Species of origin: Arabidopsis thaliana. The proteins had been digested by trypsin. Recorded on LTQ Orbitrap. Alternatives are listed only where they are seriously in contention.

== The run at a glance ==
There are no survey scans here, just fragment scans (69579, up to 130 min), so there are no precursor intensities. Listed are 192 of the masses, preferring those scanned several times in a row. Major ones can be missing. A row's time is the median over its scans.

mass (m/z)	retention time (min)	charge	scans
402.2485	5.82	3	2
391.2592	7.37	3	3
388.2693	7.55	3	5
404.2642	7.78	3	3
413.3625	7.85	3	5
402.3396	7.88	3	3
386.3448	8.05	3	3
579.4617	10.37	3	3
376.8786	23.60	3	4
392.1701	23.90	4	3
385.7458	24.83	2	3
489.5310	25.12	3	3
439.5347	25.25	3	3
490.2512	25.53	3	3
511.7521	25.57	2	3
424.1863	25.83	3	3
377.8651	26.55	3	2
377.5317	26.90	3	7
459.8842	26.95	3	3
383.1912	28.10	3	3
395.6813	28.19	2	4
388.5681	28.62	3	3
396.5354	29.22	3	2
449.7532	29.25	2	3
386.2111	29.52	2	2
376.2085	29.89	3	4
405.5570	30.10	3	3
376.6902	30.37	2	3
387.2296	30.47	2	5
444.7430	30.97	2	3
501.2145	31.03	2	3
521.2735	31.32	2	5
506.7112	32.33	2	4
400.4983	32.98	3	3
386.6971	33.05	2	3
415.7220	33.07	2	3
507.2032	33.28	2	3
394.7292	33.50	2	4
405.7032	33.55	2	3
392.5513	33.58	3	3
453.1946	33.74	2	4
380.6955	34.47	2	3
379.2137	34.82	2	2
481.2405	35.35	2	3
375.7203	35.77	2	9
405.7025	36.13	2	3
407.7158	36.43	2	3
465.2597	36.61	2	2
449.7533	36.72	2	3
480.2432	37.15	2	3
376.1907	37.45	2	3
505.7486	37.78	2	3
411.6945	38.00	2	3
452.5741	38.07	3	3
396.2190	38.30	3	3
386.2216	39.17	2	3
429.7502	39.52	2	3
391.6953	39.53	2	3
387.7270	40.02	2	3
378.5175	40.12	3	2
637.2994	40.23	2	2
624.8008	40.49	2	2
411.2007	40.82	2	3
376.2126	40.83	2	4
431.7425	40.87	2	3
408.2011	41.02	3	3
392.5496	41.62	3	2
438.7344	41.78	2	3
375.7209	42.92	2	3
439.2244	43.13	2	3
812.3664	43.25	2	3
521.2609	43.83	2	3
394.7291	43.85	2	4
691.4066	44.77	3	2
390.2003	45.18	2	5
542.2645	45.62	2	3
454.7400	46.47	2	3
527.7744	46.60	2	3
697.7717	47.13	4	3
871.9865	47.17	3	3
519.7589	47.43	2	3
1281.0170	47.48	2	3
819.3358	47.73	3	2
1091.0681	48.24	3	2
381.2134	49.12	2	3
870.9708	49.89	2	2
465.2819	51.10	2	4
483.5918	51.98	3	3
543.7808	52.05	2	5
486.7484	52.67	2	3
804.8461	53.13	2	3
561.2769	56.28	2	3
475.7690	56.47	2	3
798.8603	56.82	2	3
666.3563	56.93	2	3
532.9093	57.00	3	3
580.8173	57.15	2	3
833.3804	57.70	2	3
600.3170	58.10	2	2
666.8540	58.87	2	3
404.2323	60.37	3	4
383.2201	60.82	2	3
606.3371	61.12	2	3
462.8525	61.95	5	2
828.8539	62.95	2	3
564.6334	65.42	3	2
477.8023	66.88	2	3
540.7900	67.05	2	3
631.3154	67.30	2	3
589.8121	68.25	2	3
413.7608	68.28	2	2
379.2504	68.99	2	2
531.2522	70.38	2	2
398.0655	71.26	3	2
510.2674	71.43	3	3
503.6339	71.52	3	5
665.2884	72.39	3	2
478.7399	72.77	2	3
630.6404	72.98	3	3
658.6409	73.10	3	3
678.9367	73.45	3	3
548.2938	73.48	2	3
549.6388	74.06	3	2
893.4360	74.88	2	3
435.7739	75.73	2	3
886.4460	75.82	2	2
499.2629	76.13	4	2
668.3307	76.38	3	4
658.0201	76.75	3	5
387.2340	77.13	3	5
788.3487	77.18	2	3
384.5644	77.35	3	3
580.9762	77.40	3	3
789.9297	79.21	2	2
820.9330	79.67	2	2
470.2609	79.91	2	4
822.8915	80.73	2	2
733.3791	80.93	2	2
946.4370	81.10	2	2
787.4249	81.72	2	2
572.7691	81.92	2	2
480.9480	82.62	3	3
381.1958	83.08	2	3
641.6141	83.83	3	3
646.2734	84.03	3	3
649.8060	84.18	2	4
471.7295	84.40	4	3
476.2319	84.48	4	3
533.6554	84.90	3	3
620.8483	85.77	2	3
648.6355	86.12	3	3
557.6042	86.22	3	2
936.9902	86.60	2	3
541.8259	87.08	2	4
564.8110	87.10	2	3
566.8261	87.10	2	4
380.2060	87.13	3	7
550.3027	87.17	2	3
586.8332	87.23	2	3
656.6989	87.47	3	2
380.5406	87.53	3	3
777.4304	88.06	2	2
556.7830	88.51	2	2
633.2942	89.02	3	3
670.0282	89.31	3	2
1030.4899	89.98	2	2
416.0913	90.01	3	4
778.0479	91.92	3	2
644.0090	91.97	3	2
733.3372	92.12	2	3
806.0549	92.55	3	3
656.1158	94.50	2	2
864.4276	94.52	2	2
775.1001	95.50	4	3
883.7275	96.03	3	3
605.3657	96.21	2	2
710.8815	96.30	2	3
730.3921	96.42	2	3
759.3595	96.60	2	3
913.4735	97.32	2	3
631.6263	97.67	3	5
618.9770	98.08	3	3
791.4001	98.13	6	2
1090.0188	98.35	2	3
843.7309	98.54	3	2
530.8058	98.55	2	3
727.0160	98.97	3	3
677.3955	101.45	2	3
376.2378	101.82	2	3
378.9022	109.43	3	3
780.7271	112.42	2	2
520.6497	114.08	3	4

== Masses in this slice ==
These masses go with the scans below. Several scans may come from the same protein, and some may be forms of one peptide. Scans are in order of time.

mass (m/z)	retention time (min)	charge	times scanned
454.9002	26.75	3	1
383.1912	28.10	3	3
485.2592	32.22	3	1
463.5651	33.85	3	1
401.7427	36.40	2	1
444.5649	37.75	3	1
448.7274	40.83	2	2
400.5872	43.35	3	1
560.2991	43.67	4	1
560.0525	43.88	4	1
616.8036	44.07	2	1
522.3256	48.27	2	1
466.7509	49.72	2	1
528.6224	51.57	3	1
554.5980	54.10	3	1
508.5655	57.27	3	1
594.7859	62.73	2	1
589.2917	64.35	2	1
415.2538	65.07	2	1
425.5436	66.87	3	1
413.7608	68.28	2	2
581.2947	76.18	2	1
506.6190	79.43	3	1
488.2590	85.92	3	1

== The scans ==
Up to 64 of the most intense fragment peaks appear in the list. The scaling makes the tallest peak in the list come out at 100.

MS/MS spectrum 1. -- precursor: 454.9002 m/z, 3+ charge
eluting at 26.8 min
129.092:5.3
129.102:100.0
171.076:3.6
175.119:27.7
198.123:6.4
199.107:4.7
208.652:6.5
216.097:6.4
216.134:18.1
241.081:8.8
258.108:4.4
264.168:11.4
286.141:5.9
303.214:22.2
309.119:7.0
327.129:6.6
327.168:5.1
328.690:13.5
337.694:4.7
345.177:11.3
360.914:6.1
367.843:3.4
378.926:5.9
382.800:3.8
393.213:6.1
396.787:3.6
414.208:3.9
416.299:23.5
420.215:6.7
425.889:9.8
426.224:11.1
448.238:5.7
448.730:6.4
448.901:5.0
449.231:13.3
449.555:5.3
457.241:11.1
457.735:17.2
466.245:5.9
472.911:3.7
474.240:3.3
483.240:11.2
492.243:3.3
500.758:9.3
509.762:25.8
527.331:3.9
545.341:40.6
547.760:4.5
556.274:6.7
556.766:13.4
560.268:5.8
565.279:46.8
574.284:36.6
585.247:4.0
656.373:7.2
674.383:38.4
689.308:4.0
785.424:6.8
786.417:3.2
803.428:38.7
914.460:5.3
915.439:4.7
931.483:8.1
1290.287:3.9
Matches:
  SKESQEEEIKR (99%)
Peak identities: 175.119 is y1, 303.214 is y2, 416.299 is y3, 208.652 is y3^2+, 545.341 is y4, 674.383 is y5, 337.694 is y5^2+, 803.428 is y6, 931.483 is y7, 466.245 is y7^2+, 509.762 is y8^2+, 574.284 is y9^2+, 425.889 is y10^3+, 216.134 is b2, 345.177 is b3, 560.268 is b5, 689.308 is b6, 527.331 is y4-18, 264.168 is y4-18^2+, 656.373 is y5-18, 328.690 is y5-18^2+, 393.213 is y6-18^2+, 914.460 is y7-17, 457.241 is y7-18^2+, 457.735 is y7-17^2+, 500.758 is y8-18^2+, 565.279 is y9-18^2+, 198.123 is b2-18, 199.107 is b2-17, 327.168 is b3-18, 448.901 is precursor-18^3+, 216.097 is internal SQ, 258.108 is internal QE, 426.224 is y10^3+ M+1

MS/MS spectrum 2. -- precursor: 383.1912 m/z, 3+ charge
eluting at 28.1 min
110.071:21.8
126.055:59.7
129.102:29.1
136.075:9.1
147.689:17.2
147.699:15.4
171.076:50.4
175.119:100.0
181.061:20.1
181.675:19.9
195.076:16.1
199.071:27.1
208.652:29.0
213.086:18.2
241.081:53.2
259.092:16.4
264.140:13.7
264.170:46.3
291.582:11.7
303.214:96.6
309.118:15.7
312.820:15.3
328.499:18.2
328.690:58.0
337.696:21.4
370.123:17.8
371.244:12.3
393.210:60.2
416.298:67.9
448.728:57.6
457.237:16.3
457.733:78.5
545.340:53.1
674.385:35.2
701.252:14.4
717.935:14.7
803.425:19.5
Against scan 1, the neutral mass is about 215.13 Da lighter. Shared peaks include that scan's y1, y2, y3, y3^2+, y4, y5, y5^2+ and y6.
Matches:
  ESQEEEIKR (99%)
Peak identities: 175.119 is y1, 303.214 is y2, 416.298 is y3, 208.652 is y3^2+, 545.340 is y4, 674.385 is y5, 337.696 is y5^2+, 803.425 is y6, 264.170 is y4-18^2+, 328.690 is y5-18^2+, 393.210 is y6-18^2+, 457.237 is y7-18^2+, 457.733 is y7-17^2+, 199.071 is b2-18, 241.081 is internal EE-18, 259.092 is internal EE

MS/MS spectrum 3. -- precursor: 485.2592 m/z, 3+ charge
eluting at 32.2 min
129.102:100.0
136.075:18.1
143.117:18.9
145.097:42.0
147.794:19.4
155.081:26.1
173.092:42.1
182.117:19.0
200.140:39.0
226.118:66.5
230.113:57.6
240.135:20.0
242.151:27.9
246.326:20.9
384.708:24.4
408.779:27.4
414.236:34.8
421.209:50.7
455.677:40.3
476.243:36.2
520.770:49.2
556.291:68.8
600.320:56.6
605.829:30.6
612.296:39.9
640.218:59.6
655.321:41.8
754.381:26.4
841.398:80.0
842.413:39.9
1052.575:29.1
Matches:
  ATAVAAKPEEQKPN (90%)
Peak identities: 230.113 is y2, 841.398 is y7, 421.209 is y7^2+, 520.770 is y9^2+, 556.291 is y10^2+, 605.829 is y11^2+, 173.092 is b2, 414.236 is b5, 155.081 is b2-18, 226.118 is b3-18, 476.243 is b10-17^2+, 145.097 is a2, 200.140 is internal AK, 242.151 is internal AVA, 612.296 is internal PEEQK

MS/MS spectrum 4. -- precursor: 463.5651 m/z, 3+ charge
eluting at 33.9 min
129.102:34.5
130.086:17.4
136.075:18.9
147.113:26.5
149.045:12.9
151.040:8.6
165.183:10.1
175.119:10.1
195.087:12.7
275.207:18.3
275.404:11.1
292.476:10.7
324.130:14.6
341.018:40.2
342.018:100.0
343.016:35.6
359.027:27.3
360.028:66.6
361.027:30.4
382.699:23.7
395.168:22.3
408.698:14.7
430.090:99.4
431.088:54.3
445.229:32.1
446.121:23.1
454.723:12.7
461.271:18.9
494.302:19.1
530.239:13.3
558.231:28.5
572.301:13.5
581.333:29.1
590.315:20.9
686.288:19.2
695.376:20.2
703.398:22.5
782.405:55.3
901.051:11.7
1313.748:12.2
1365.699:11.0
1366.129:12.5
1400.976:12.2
Matches:
  GHEAYQLEGEKK (99%)
Peak identities: 147.113 is y1, 275.207 is y2, 461.271 is y4, 590.315 is y5, 703.398 is y6, 195.087 is b2, 324.130 is b3, 395.168 is b4, 558.231 is b5, 686.288 is b6, 129.102 is y1-18, 130.086 is y1-17, 572.301 is y5-18, 530.239 is a5, 136.075 is Y immonium

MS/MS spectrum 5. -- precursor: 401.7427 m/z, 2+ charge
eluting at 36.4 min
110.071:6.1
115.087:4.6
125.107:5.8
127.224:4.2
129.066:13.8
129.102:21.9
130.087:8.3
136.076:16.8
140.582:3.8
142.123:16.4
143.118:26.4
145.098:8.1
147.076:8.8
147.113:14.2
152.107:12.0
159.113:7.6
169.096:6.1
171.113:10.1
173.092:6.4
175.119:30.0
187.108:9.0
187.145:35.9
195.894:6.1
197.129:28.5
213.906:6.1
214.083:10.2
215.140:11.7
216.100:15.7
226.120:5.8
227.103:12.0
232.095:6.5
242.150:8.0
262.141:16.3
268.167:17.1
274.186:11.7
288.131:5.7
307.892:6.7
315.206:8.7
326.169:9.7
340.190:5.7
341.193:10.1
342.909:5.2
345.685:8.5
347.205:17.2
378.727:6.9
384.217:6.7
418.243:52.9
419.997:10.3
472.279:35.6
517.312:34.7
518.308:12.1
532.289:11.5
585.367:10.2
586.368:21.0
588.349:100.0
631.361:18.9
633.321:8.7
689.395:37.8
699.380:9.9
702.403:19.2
Matches:
  LTAVAATR (99%)
Peak identities: 175.119 is y1, 347.205 is y3, 418.243 is y4, 517.312 is y5, 588.349 is y6, 689.395 is y7, 215.140 is b2, 197.129 is b2-18, 268.167 is b3-18, 187.145 is a2, 143.118 is internal AV-28, 145.098 is internal TA-28, 171.113 is internal AV, 173.092 is internal TA, 242.150 is internal AVA

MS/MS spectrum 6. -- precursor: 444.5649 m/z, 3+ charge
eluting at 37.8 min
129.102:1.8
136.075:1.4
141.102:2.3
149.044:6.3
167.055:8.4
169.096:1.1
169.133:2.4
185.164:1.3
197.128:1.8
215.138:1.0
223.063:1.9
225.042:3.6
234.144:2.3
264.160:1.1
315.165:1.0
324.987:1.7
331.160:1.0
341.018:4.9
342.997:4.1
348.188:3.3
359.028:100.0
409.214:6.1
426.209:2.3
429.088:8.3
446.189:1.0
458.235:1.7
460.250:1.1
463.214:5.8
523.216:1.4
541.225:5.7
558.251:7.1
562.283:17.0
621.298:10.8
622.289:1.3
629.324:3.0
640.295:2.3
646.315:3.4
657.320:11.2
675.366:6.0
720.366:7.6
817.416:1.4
Matches:
  KGEENVIVDNSK (99%)
Peak identities: 234.144 is y2, 348.188 is y3, 463.214 is y4, 562.283 is y5, 675.366 is y6, 315.165 is b3, 558.251 is b5, 657.320 is b6, 129.102 is y1-18, 331.160 is y3-17, 446.189 is y4-17, 169.096 is b2-17, 541.225 is b5-17, 640.295 is b6-17, 629.324 is a6

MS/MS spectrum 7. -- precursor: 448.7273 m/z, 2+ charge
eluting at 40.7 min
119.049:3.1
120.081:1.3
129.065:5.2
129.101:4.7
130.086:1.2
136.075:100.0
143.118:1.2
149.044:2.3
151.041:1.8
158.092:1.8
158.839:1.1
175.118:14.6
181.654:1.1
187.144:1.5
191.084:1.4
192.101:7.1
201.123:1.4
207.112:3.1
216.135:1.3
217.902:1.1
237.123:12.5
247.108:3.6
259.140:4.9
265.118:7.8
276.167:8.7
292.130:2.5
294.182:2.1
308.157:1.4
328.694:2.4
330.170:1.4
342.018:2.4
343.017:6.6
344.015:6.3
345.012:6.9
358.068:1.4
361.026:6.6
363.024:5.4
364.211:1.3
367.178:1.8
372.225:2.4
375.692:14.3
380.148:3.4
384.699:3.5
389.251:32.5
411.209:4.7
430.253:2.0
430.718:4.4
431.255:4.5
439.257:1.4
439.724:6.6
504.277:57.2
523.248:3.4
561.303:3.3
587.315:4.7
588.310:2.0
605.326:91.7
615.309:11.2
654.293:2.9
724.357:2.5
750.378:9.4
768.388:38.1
Matches:
  GAYTDITR (99%)
Peak identities: 175.118 is y1, 276.167 is y2, 389.251 is y3, 504.277 is y4, 605.326 is y5, 768.388 is y6, 384.699 is y6^2+, 129.065 is b2, 292.130 is b3, 158.092 is y1-17, 259.140 is y2-17, 372.225 is y3-17, 587.315 is y5-18, 750.378 is y6-18, 375.692 is y6-18^2+, 411.209 is y7-18^2+, 439.724 is precursor-18^2+, 237.123 is internal YT-28, 247.108 is internal YT-18, 265.118 is internal YT, 380.148 is internal YTD, 136.075 is Y immonium

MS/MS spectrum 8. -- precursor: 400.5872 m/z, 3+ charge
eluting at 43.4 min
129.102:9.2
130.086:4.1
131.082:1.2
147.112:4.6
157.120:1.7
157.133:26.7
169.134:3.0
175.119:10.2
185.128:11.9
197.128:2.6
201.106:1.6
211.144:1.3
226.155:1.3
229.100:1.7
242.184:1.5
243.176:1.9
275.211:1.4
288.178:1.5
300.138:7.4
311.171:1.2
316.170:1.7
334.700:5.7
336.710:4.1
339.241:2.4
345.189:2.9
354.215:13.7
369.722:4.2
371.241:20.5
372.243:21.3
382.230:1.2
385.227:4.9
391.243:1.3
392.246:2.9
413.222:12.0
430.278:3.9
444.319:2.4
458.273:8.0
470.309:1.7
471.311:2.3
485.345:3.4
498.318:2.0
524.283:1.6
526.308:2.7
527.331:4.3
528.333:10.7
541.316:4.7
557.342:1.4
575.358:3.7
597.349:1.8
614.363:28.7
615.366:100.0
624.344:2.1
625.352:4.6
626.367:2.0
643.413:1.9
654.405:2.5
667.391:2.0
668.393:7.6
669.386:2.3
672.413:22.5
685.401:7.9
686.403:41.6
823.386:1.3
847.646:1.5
Matches:
  RTSLVSAPLKK (90%)
Peak identities: 147.112 is y1, 275.211 is y2, 485.345 is y4, 243.176 is y4^2+, 643.413 is y6, 345.189 is b3, 458.273 is b4, 557.342 is b5, 527.331 is b10^2+, 129.102 is y1-18, 130.086 is y1-17, 626.367 is b6-18, 430.278 is a4

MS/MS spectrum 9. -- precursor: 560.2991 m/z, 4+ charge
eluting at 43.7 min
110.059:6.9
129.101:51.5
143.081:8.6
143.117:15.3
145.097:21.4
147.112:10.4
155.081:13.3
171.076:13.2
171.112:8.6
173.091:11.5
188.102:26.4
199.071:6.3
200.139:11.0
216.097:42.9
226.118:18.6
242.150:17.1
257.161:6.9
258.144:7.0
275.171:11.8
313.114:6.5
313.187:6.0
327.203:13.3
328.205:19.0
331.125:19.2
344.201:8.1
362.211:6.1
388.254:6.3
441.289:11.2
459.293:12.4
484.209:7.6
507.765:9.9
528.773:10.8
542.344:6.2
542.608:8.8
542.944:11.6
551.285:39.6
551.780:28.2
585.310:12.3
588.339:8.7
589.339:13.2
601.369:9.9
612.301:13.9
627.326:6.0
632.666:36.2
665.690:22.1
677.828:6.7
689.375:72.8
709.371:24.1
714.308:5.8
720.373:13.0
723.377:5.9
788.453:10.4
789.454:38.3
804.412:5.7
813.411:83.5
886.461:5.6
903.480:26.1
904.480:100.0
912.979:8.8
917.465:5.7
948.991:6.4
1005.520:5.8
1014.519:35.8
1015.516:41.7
Matches:
  ATAVAAKPEEQKPN[+0.9840]SNNIQVK (45%)
  ATAVAAKPEEQKPNSN[+0.9840]NIQVK (45%)
Peak identities for the first candidate: 147.112 is y1, 601.369 is y5, 917.465 is y8, 1014.519 is y9, 507.765 is y9^2+, 813.411 is y14^2+, 542.608 is y14^3+, 585.310 is y15^3+, 912.979 is y16^2+, 632.666 is y17^3+, 665.690 is y18^3+, 689.375 is y19^3+, 173.091 is b2, 129.101 is y1-18, 627.326 is y11-17^2+, 804.412 is y14-18^2+, 155.081 is b2-18, 226.118 is b3-18, 145.097 is a2, 143.081 is internal AA, 143.117 is internal AV-28, 171.112 is internal AV, 200.139 is internal AK, 242.150 is internal IQ, 257.161 is internal QK, 313.187 is internal AVAA, 612.301 is internal PEEQK, 542.944 is y14^3+ M+1, 1015.516 is y9 M+1

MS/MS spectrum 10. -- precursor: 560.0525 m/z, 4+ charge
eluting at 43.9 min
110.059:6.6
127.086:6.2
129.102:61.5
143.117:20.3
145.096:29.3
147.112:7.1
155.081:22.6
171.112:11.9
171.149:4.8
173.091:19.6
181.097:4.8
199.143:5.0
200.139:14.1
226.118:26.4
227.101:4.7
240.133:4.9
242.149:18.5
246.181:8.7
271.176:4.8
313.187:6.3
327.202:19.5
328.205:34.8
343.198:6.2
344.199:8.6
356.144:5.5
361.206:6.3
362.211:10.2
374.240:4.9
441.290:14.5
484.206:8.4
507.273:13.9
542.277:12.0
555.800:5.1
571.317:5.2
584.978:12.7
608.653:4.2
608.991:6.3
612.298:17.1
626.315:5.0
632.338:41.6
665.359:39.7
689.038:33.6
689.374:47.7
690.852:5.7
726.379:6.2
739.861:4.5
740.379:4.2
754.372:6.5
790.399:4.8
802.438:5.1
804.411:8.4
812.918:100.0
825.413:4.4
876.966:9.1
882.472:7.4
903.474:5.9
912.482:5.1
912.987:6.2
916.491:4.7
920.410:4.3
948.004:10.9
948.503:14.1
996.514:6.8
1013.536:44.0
Against scan 3, this peptide measures about 783.43 Da heavier. Recurring here: scan 3's b2. Shifted by that mass, divided by the ion's charge: that scan's y2 to 1013.536 (y9 here), y7^2+ to 812.918 (y14^2+ here), y9^2+ to 912.482 (y16^2+ here), y10^2+ to 948.004 (y17^2+ here).
Matches:
  ATAVAAKPEEQKPNSNNIQVK (99%)
Peak identities: 147.112 is y1, 246.181 is y2, 374.240 is y3, 802.438 is y7, 916.491 is y8, 1013.536 is y9, 507.273 is y9^2+, 571.317 is y10^2+, 812.918 is y14^2+, 542.277 is y14^3+, 876.966 is y15^2+, 584.978 is y15^3+, 912.482 is y16^2+, 608.653 is y16^3+, 948.004 is y17^2+, 632.338 is y17^3+, 665.359 is y18^3+, 689.038 is y19^3+, 173.091 is b2, 343.198 is b4, 996.514 is b19^2+, 129.102 is y1-18, 690.852 is y12-18^2+, 804.411 is y14-17^2+, 903.474 is y16-18^2+, 155.081 is b2-18, 226.118 is b3-18, 145.096 is a2, 555.800 is precursor-17^4+, 143.117 is internal AV-28, 171.112 is internal AV, 200.139 is internal AK, 227.101 is internal PE, 242.149 is internal IQ, 271.176 is internal AAK, 313.187 is internal AVAA, 356.144 is internal PEE, 484.206 is internal PEEQ, 612.298 is internal PEEQK, 608.991 is y16^3+ M+1, 689.374 is y19^3+ M+1, 912.987 is y16^2+ M+1, 948.503 is y17^2+ M+1

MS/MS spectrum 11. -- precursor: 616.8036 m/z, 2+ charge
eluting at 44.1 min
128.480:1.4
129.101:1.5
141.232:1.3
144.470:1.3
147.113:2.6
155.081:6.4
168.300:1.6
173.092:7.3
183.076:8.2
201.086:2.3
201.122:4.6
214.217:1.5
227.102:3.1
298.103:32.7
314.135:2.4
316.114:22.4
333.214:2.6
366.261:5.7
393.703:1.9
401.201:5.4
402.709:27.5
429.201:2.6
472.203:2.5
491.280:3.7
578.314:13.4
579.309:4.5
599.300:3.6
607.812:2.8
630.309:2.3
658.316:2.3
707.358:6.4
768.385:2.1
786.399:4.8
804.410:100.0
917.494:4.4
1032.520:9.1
Matches:
  EADLPESGTSVK (99%)
Peak identities: 147.113 is y1, 333.214 is y3, 491.280 is y5, 578.314 is y6, 707.358 is y7, 804.410 is y8, 402.709 is y8^2+, 917.494 is y9, 1032.520 is y10, 201.086 is b2, 316.114 is b3, 429.201 is b4, 129.101 is y1-18, 786.399 is y8-18, 393.703 is y8-18^2+, 183.076 is b2-18, 298.103 is b3-18, 173.092 is a2, 401.201 is a4, 227.102 is internal PE, 314.135 is internal PES, 472.203 is internal PESGT

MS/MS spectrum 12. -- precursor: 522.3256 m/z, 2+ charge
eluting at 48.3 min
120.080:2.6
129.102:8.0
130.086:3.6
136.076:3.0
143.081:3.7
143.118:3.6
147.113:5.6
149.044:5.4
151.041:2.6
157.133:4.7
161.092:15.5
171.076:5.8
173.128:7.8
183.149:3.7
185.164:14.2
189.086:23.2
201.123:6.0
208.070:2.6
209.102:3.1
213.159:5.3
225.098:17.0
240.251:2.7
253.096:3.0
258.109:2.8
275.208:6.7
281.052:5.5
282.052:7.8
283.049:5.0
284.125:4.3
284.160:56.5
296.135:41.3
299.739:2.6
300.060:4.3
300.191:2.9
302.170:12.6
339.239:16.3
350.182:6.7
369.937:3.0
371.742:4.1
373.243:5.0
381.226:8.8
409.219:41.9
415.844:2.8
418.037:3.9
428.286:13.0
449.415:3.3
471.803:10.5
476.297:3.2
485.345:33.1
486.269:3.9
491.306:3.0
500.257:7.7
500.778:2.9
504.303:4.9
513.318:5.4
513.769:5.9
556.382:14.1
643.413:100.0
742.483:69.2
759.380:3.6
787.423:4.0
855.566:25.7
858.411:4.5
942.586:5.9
Against scan 8, this peptide measures about 156.10 Da lighter. The peaks in common include that scan's y1, y2, y4 and y6. Moved by the same mass: scan 8's b3 to 189.086 (b2 here), b4 to 302.170 (b3 here).
Matches:
  TSLVSAPLKK (99%)
Peak identities: 147.113 is y1, 275.208 is y2, 485.345 is y4, 556.382 is y5, 643.413 is y6, 742.483 is y7, 371.742 is y7^2+, 855.566 is y8, 428.286 is y8^2+, 471.803 is y9^2+, 189.086 is b2, 302.170 is b3, 129.102 is y1-18, 130.086 is y1-17, 171.076 is b2-18, 284.160 is b3-18, 161.092 is a2, 513.318 is precursor-18^2+, 173.128 is internal SL-28, 185.164 is internal LV-28, 201.123 is internal SL, 213.159 is internal LV, 300.191 is internal SLV, 339.239 is internal PLK

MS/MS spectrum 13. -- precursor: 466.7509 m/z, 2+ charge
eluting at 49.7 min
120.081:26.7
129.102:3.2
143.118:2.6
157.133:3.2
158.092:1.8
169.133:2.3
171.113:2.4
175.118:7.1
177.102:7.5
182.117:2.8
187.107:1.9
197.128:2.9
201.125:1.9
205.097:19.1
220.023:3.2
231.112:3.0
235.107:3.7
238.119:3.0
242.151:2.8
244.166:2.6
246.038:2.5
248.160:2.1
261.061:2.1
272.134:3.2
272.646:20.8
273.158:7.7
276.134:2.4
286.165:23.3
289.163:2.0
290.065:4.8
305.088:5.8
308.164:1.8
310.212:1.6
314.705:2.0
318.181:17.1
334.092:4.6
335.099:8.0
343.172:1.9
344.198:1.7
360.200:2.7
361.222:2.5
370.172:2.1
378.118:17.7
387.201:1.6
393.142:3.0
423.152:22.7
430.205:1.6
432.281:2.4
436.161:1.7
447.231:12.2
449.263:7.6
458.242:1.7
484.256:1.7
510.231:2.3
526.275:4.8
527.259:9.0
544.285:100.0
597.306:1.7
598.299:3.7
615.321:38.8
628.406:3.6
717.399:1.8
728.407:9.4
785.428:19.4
Matches:
  FGLAPSANR (99%)
Peak identities: 175.118 is y1, 289.163 is y2, 360.200 is y3, 447.231 is y4, 544.285 is y5, 272.646 is y5^2+, 615.321 is y6, 308.164 is y6^2+, 728.407 is y7, 785.428 is y8, 205.097 is b2, 318.181 is b3, 158.092 is y1-17, 272.134 is y2-17, 343.172 is y3-17, 430.205 is y4-17, 526.275 is y5-18, 527.259 is y5-17, 597.306 is y6-18, 598.299 is y6-17, 177.102 is a2, 458.242 is precursor-17^2+, 143.118 is internal GL-28, 171.113 is internal GL, 242.151 is internal GLA, 370.172 is internal PSAN, 120.081 is F immonium

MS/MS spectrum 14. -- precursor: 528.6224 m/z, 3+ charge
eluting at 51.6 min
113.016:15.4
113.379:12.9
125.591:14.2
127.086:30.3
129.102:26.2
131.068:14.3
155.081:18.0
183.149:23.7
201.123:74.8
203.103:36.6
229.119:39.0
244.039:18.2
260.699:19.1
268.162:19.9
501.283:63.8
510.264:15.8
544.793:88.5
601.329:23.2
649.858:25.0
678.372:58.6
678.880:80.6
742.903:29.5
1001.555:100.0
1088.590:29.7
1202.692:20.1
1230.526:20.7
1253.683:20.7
Matches:
  VEGPISPAGNRPVYK (90%)
Peak identities: 1001.555 is y9, 501.283 is y9^2+, 1088.590 is y10, 544.793 is y10^2+, 601.329 is y11^2+, 649.858 is y12^2+, 678.372 is y13^2+, 742.903 is y14^2+, 229.119 is b2, 129.102 is y1-18, 201.123 is a2, 127.086 is internal GP-28, 155.081 is internal GP, 678.880 is y13^2+ M+1

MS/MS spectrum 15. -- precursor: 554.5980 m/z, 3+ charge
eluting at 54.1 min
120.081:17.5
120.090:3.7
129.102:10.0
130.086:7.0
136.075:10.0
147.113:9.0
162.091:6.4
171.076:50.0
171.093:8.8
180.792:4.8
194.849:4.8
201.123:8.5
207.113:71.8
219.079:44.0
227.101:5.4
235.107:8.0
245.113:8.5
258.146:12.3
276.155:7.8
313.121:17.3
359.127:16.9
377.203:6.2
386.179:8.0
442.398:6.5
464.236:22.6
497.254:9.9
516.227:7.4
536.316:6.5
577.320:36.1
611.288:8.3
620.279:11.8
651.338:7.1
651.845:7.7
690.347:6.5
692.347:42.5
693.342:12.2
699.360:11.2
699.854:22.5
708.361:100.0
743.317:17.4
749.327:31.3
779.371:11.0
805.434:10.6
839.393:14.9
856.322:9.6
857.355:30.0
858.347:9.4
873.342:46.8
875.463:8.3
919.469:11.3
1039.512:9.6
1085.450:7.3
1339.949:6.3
Matches:
  DMNRPENLDLSTEK (99%)
Peak identities: 147.113 is y1, 276.155 is y2, 377.203 is y3, 464.236 is y4, 577.320 is y5, 692.347 is y6, 805.434 is y7, 919.469 is y8, 651.338 is y11^2+, 708.361 is y12^2+, 743.317 is b6, 857.355 is b7, 129.102 is y1-18, 130.086 is y1-17, 258.146 is y2-18, 699.360 is y12-18^2+, 699.854 is y12-17^2+, 749.327 is b13-18^2+, 219.079 is a2, 201.123 is internal LS, 227.101 is internal PE, 651.845 is y11^2+ M+1

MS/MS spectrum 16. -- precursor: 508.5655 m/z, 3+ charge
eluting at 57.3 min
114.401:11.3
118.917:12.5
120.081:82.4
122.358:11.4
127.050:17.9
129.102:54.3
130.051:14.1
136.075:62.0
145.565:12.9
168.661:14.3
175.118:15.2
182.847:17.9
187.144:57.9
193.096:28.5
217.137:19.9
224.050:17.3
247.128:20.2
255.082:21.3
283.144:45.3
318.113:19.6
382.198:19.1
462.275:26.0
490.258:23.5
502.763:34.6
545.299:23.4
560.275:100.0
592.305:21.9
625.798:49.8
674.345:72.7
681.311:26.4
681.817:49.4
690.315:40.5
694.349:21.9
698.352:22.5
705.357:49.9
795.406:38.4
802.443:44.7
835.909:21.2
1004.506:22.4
Matches:
  GSEMDAMKEEIQR (99%)
Peak identities: 175.118 is y1, 545.299 is y4, 674.345 is y5, 802.443 is y6, 1004.506 is y8, 502.763 is y8^2+, 560.275 is y9^2+, 625.798 is y10^2+, 690.315 is y11^2+, 681.311 is y11-18^2+, 127.050 is b2-18, 318.113 is internal MDA

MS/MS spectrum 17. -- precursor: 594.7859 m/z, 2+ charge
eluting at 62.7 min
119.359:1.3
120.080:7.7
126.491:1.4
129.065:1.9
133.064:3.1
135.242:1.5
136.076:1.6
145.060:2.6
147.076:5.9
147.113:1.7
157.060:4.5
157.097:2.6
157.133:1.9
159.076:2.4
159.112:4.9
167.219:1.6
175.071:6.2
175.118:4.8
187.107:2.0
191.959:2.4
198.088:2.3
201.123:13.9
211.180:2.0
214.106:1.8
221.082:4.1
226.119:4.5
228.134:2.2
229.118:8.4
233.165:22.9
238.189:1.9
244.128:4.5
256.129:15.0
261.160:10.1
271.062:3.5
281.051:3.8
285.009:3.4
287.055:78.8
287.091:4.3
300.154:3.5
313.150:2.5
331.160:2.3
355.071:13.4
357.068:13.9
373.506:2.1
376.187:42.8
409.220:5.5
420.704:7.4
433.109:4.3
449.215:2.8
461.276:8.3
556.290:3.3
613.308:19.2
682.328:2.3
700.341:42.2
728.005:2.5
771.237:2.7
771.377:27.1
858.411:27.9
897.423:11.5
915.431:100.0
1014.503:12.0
Matches:
  SSVGSASGFSFR (99%)
Peak identities: 175.118 is y1, 409.220 is y3, 556.290 is y4, 613.308 is y5, 700.341 is y6, 771.377 is y7, 858.411 is y8, 915.431 is y9, 1014.503 is y10, 175.071 is b2, 331.160 is b4, 682.328 is y6-18, 420.704 is y8-18^2+, 897.423 is y9-18, 449.215 is y9-18^2+, 157.060 is b2-18, 256.129 is b3-18, 313.150 is b4-18, 147.076 is a2, 145.060 is internal GS, 157.097 is internal VG, 159.076 is internal SA, 159.112 is internal SV-28, 187.107 is internal SV, 226.119 is internal SVG-18, 244.128 is internal SVG, 120.080 is F immonium

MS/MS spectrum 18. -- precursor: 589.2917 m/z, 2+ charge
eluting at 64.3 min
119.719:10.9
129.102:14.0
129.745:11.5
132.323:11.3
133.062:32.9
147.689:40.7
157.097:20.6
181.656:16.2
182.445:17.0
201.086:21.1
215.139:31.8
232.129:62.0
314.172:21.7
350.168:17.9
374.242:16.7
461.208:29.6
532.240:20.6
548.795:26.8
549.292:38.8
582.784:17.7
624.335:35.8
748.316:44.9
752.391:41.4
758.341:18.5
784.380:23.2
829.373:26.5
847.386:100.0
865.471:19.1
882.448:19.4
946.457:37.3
Matches:
  AEIM[+15.9949]ASEVVVGG (99%)
Peak identities: 133.062 is y2, 232.129 is y3, 201.086 is b2, 314.172 is b3, 461.208 is b4, 532.240 is b5, 748.316 is b7, 847.386 is b8, 946.457 is b9, 829.373 is b8-18, 129.102 is internal VG-28, 157.097 is internal VG

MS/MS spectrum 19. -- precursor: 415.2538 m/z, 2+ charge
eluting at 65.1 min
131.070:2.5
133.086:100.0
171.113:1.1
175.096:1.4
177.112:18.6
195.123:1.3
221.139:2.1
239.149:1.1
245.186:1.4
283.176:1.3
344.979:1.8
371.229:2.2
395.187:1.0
Matches: unknown

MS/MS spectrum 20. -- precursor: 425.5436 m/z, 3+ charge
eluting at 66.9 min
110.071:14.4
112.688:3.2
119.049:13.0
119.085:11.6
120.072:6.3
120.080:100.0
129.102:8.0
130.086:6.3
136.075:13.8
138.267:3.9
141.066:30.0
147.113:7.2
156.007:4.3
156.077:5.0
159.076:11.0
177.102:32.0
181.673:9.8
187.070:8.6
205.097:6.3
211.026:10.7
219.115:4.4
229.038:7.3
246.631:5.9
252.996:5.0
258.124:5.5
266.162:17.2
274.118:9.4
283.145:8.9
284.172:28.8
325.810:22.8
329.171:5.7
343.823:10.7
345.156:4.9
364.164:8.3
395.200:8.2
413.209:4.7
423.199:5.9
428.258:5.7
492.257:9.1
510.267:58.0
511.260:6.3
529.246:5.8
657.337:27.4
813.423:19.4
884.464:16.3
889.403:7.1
Matches:
  ADGFAGVFPEHK (99%)
Peak identities: 147.113 is y1, 284.172 is y2, 413.209 is y3, 510.267 is y4, 657.337 is y5, 329.171 is y5^2+, 813.423 is y7, 884.464 is y8, 187.070 is b2, 129.102 is y1-18, 130.086 is y1-17, 266.162 is y2-18, 395.200 is y3-18, 492.257 is y4-18, 246.631 is y4-18^2+, 159.076 is a2, 177.102 is internal GF-28, 205.097 is internal GF, 364.164 is internal PEH, 110.071 is H immonium, 120.080 is F immonium

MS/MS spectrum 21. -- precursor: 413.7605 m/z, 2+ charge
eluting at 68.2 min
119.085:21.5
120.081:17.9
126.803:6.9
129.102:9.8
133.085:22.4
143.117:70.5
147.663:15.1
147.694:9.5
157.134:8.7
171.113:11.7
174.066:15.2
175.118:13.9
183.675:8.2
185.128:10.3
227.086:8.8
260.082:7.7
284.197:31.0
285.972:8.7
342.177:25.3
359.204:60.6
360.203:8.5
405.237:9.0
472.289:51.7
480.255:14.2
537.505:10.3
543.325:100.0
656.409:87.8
Matches:
  AVILSPAR (35%)
  other (65%)
Peak identities: 175.118 is y1, 543.325 is y5, 656.409 is y6, 171.113 is b2, 284.197 is b3, 143.117 is a2

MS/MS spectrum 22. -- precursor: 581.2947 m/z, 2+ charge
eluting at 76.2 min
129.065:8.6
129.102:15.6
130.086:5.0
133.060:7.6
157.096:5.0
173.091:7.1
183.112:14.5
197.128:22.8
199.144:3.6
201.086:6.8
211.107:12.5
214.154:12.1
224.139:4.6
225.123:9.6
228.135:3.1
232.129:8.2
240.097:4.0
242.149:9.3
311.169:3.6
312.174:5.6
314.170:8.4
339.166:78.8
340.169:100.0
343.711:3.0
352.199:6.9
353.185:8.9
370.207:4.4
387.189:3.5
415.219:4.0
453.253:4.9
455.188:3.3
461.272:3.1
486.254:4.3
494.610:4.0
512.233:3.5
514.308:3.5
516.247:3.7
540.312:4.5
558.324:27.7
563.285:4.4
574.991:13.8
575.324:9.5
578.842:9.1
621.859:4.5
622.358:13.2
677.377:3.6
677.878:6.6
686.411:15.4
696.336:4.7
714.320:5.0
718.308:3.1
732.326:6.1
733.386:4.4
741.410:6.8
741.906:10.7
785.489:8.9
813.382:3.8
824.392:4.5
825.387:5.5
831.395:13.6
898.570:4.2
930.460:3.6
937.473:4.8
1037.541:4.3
Compared with scan 18, the neutral mass is about 15.99 Da lighter. Recurring here: scan 18's b2, b3, y2 and y3. Shifted by that mass: that scan's b5 to 516.247, b7 to 732.326, b8 to 831.395, b9 to 930.460.
Matches:
  AEIMASEVVVGG (90%)
Peak identities: 133.060 is y2, 232.129 is y3, 201.086 is b2, 314.170 is b3, 516.247 is b5, 732.326 is b7, 831.395 is b8, 930.460 is b9, 714.320 is b7-18, 813.382 is b8-18, 173.091 is a2

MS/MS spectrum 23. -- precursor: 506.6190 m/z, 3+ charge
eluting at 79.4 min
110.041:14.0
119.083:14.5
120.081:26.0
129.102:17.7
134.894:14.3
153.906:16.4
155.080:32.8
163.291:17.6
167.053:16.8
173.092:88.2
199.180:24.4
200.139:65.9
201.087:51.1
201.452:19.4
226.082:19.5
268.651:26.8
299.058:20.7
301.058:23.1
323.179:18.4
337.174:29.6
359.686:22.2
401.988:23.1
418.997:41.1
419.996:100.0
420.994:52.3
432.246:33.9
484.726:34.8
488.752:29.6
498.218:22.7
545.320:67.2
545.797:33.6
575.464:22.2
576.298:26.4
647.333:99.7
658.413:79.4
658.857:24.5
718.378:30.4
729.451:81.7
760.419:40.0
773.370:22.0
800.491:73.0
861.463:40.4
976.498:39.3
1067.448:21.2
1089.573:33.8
Matches:
  VPHANQAAALIDAVK (90%)
Peak identities: 432.246 is y4, 658.413 is y6, 729.451 is y7, 800.491 is y8, 647.333 is b6, 359.686 is b7^2+, 129.102 is y1-18

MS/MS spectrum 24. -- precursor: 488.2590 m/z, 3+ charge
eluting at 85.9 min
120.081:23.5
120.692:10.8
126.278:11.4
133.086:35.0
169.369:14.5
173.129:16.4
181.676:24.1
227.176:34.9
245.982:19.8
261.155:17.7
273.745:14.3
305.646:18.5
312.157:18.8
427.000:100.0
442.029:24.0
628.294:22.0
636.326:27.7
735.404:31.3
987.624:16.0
Matches:
  PDVQSTVVEFVNK isolated at M+1 (90%)
Peak identities: 261.155 is y2, 636.326 is y5, 735.404 is y6, 312.157 is b3, 628.294 is b6, 120.081 is F immonium

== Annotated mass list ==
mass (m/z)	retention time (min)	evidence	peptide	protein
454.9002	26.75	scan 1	SKESQEEEIKR	WDL4
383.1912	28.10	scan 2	ESQEEEIKR	WDL4
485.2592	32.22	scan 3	ATAVAAKPEEQKPN	WDL4
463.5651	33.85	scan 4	GHEAYQLEGEKK	MURE
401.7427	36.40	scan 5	LTAVAATR	CAS
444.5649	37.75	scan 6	KGEENVIVDNSK	WDL4
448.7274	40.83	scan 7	GAYTDITR	WDL4
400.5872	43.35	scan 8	RTSLVSAPLKK	WDL4
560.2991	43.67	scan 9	ATAVAAKPEEQKPN[+0.9840]SNNIQVK (site uncertain)	WDL4
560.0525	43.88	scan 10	ATAVAAKPEEQKPNSNNIQVK	WDL4
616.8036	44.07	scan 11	EADLPESGTSVK	WDL4
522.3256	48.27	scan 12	TSLVSAPLKK	WDL4
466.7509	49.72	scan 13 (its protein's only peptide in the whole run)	FGLAPSANR	PSAK (rests on one peptide)
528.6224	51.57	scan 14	VEGPISPAGNRPVYK	DWF5
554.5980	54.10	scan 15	DMNRPENLDLSTEK	WDL4
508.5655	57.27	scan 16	GSEMDAMKEEIQR	hypothetical protein (A0A384L4L6)
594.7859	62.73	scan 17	SSVGSASGFSFR	WDL4
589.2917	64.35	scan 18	AEIM[+15.9949]ASEVVVGG	WDL4
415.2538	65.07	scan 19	not assigned	-
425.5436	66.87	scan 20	ADGFAGVFPEHK	AHA1 (or a close relative)
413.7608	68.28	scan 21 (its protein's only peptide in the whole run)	AVILSPAR (only a guess)	RH57, if the peptide is right (rests on one peptide)
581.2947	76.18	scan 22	AEIMASEVVVGG	WDL4
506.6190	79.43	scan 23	VPHANQAAALIDAVK	hypothetical protein (A0A7G2EKQ1)
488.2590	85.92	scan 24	PDVQSTVVEFVNK isolated at M+1	hypothetical protein (A0A7G2EKQ1)

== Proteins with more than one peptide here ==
- Scans 1, 2, 3, 6, 7, 8, 9, 10, 11, 12, 15, 17, 18 and 22: 12 peptides of Protein WVD2-like 4 (WDL4, Q9SJ62). These scans cover residues 14-39, 58-69, 103-110, 146-156, 238-249, 282-292 and 400-432 of its 432 residues.
- Scans 23 and 24: 2 peptides of hypothetical protein (AT9943_LOCUS10370, A0A7G2EKQ1). These scans cover residues 2-14 and 43-57 of its 1276 residues.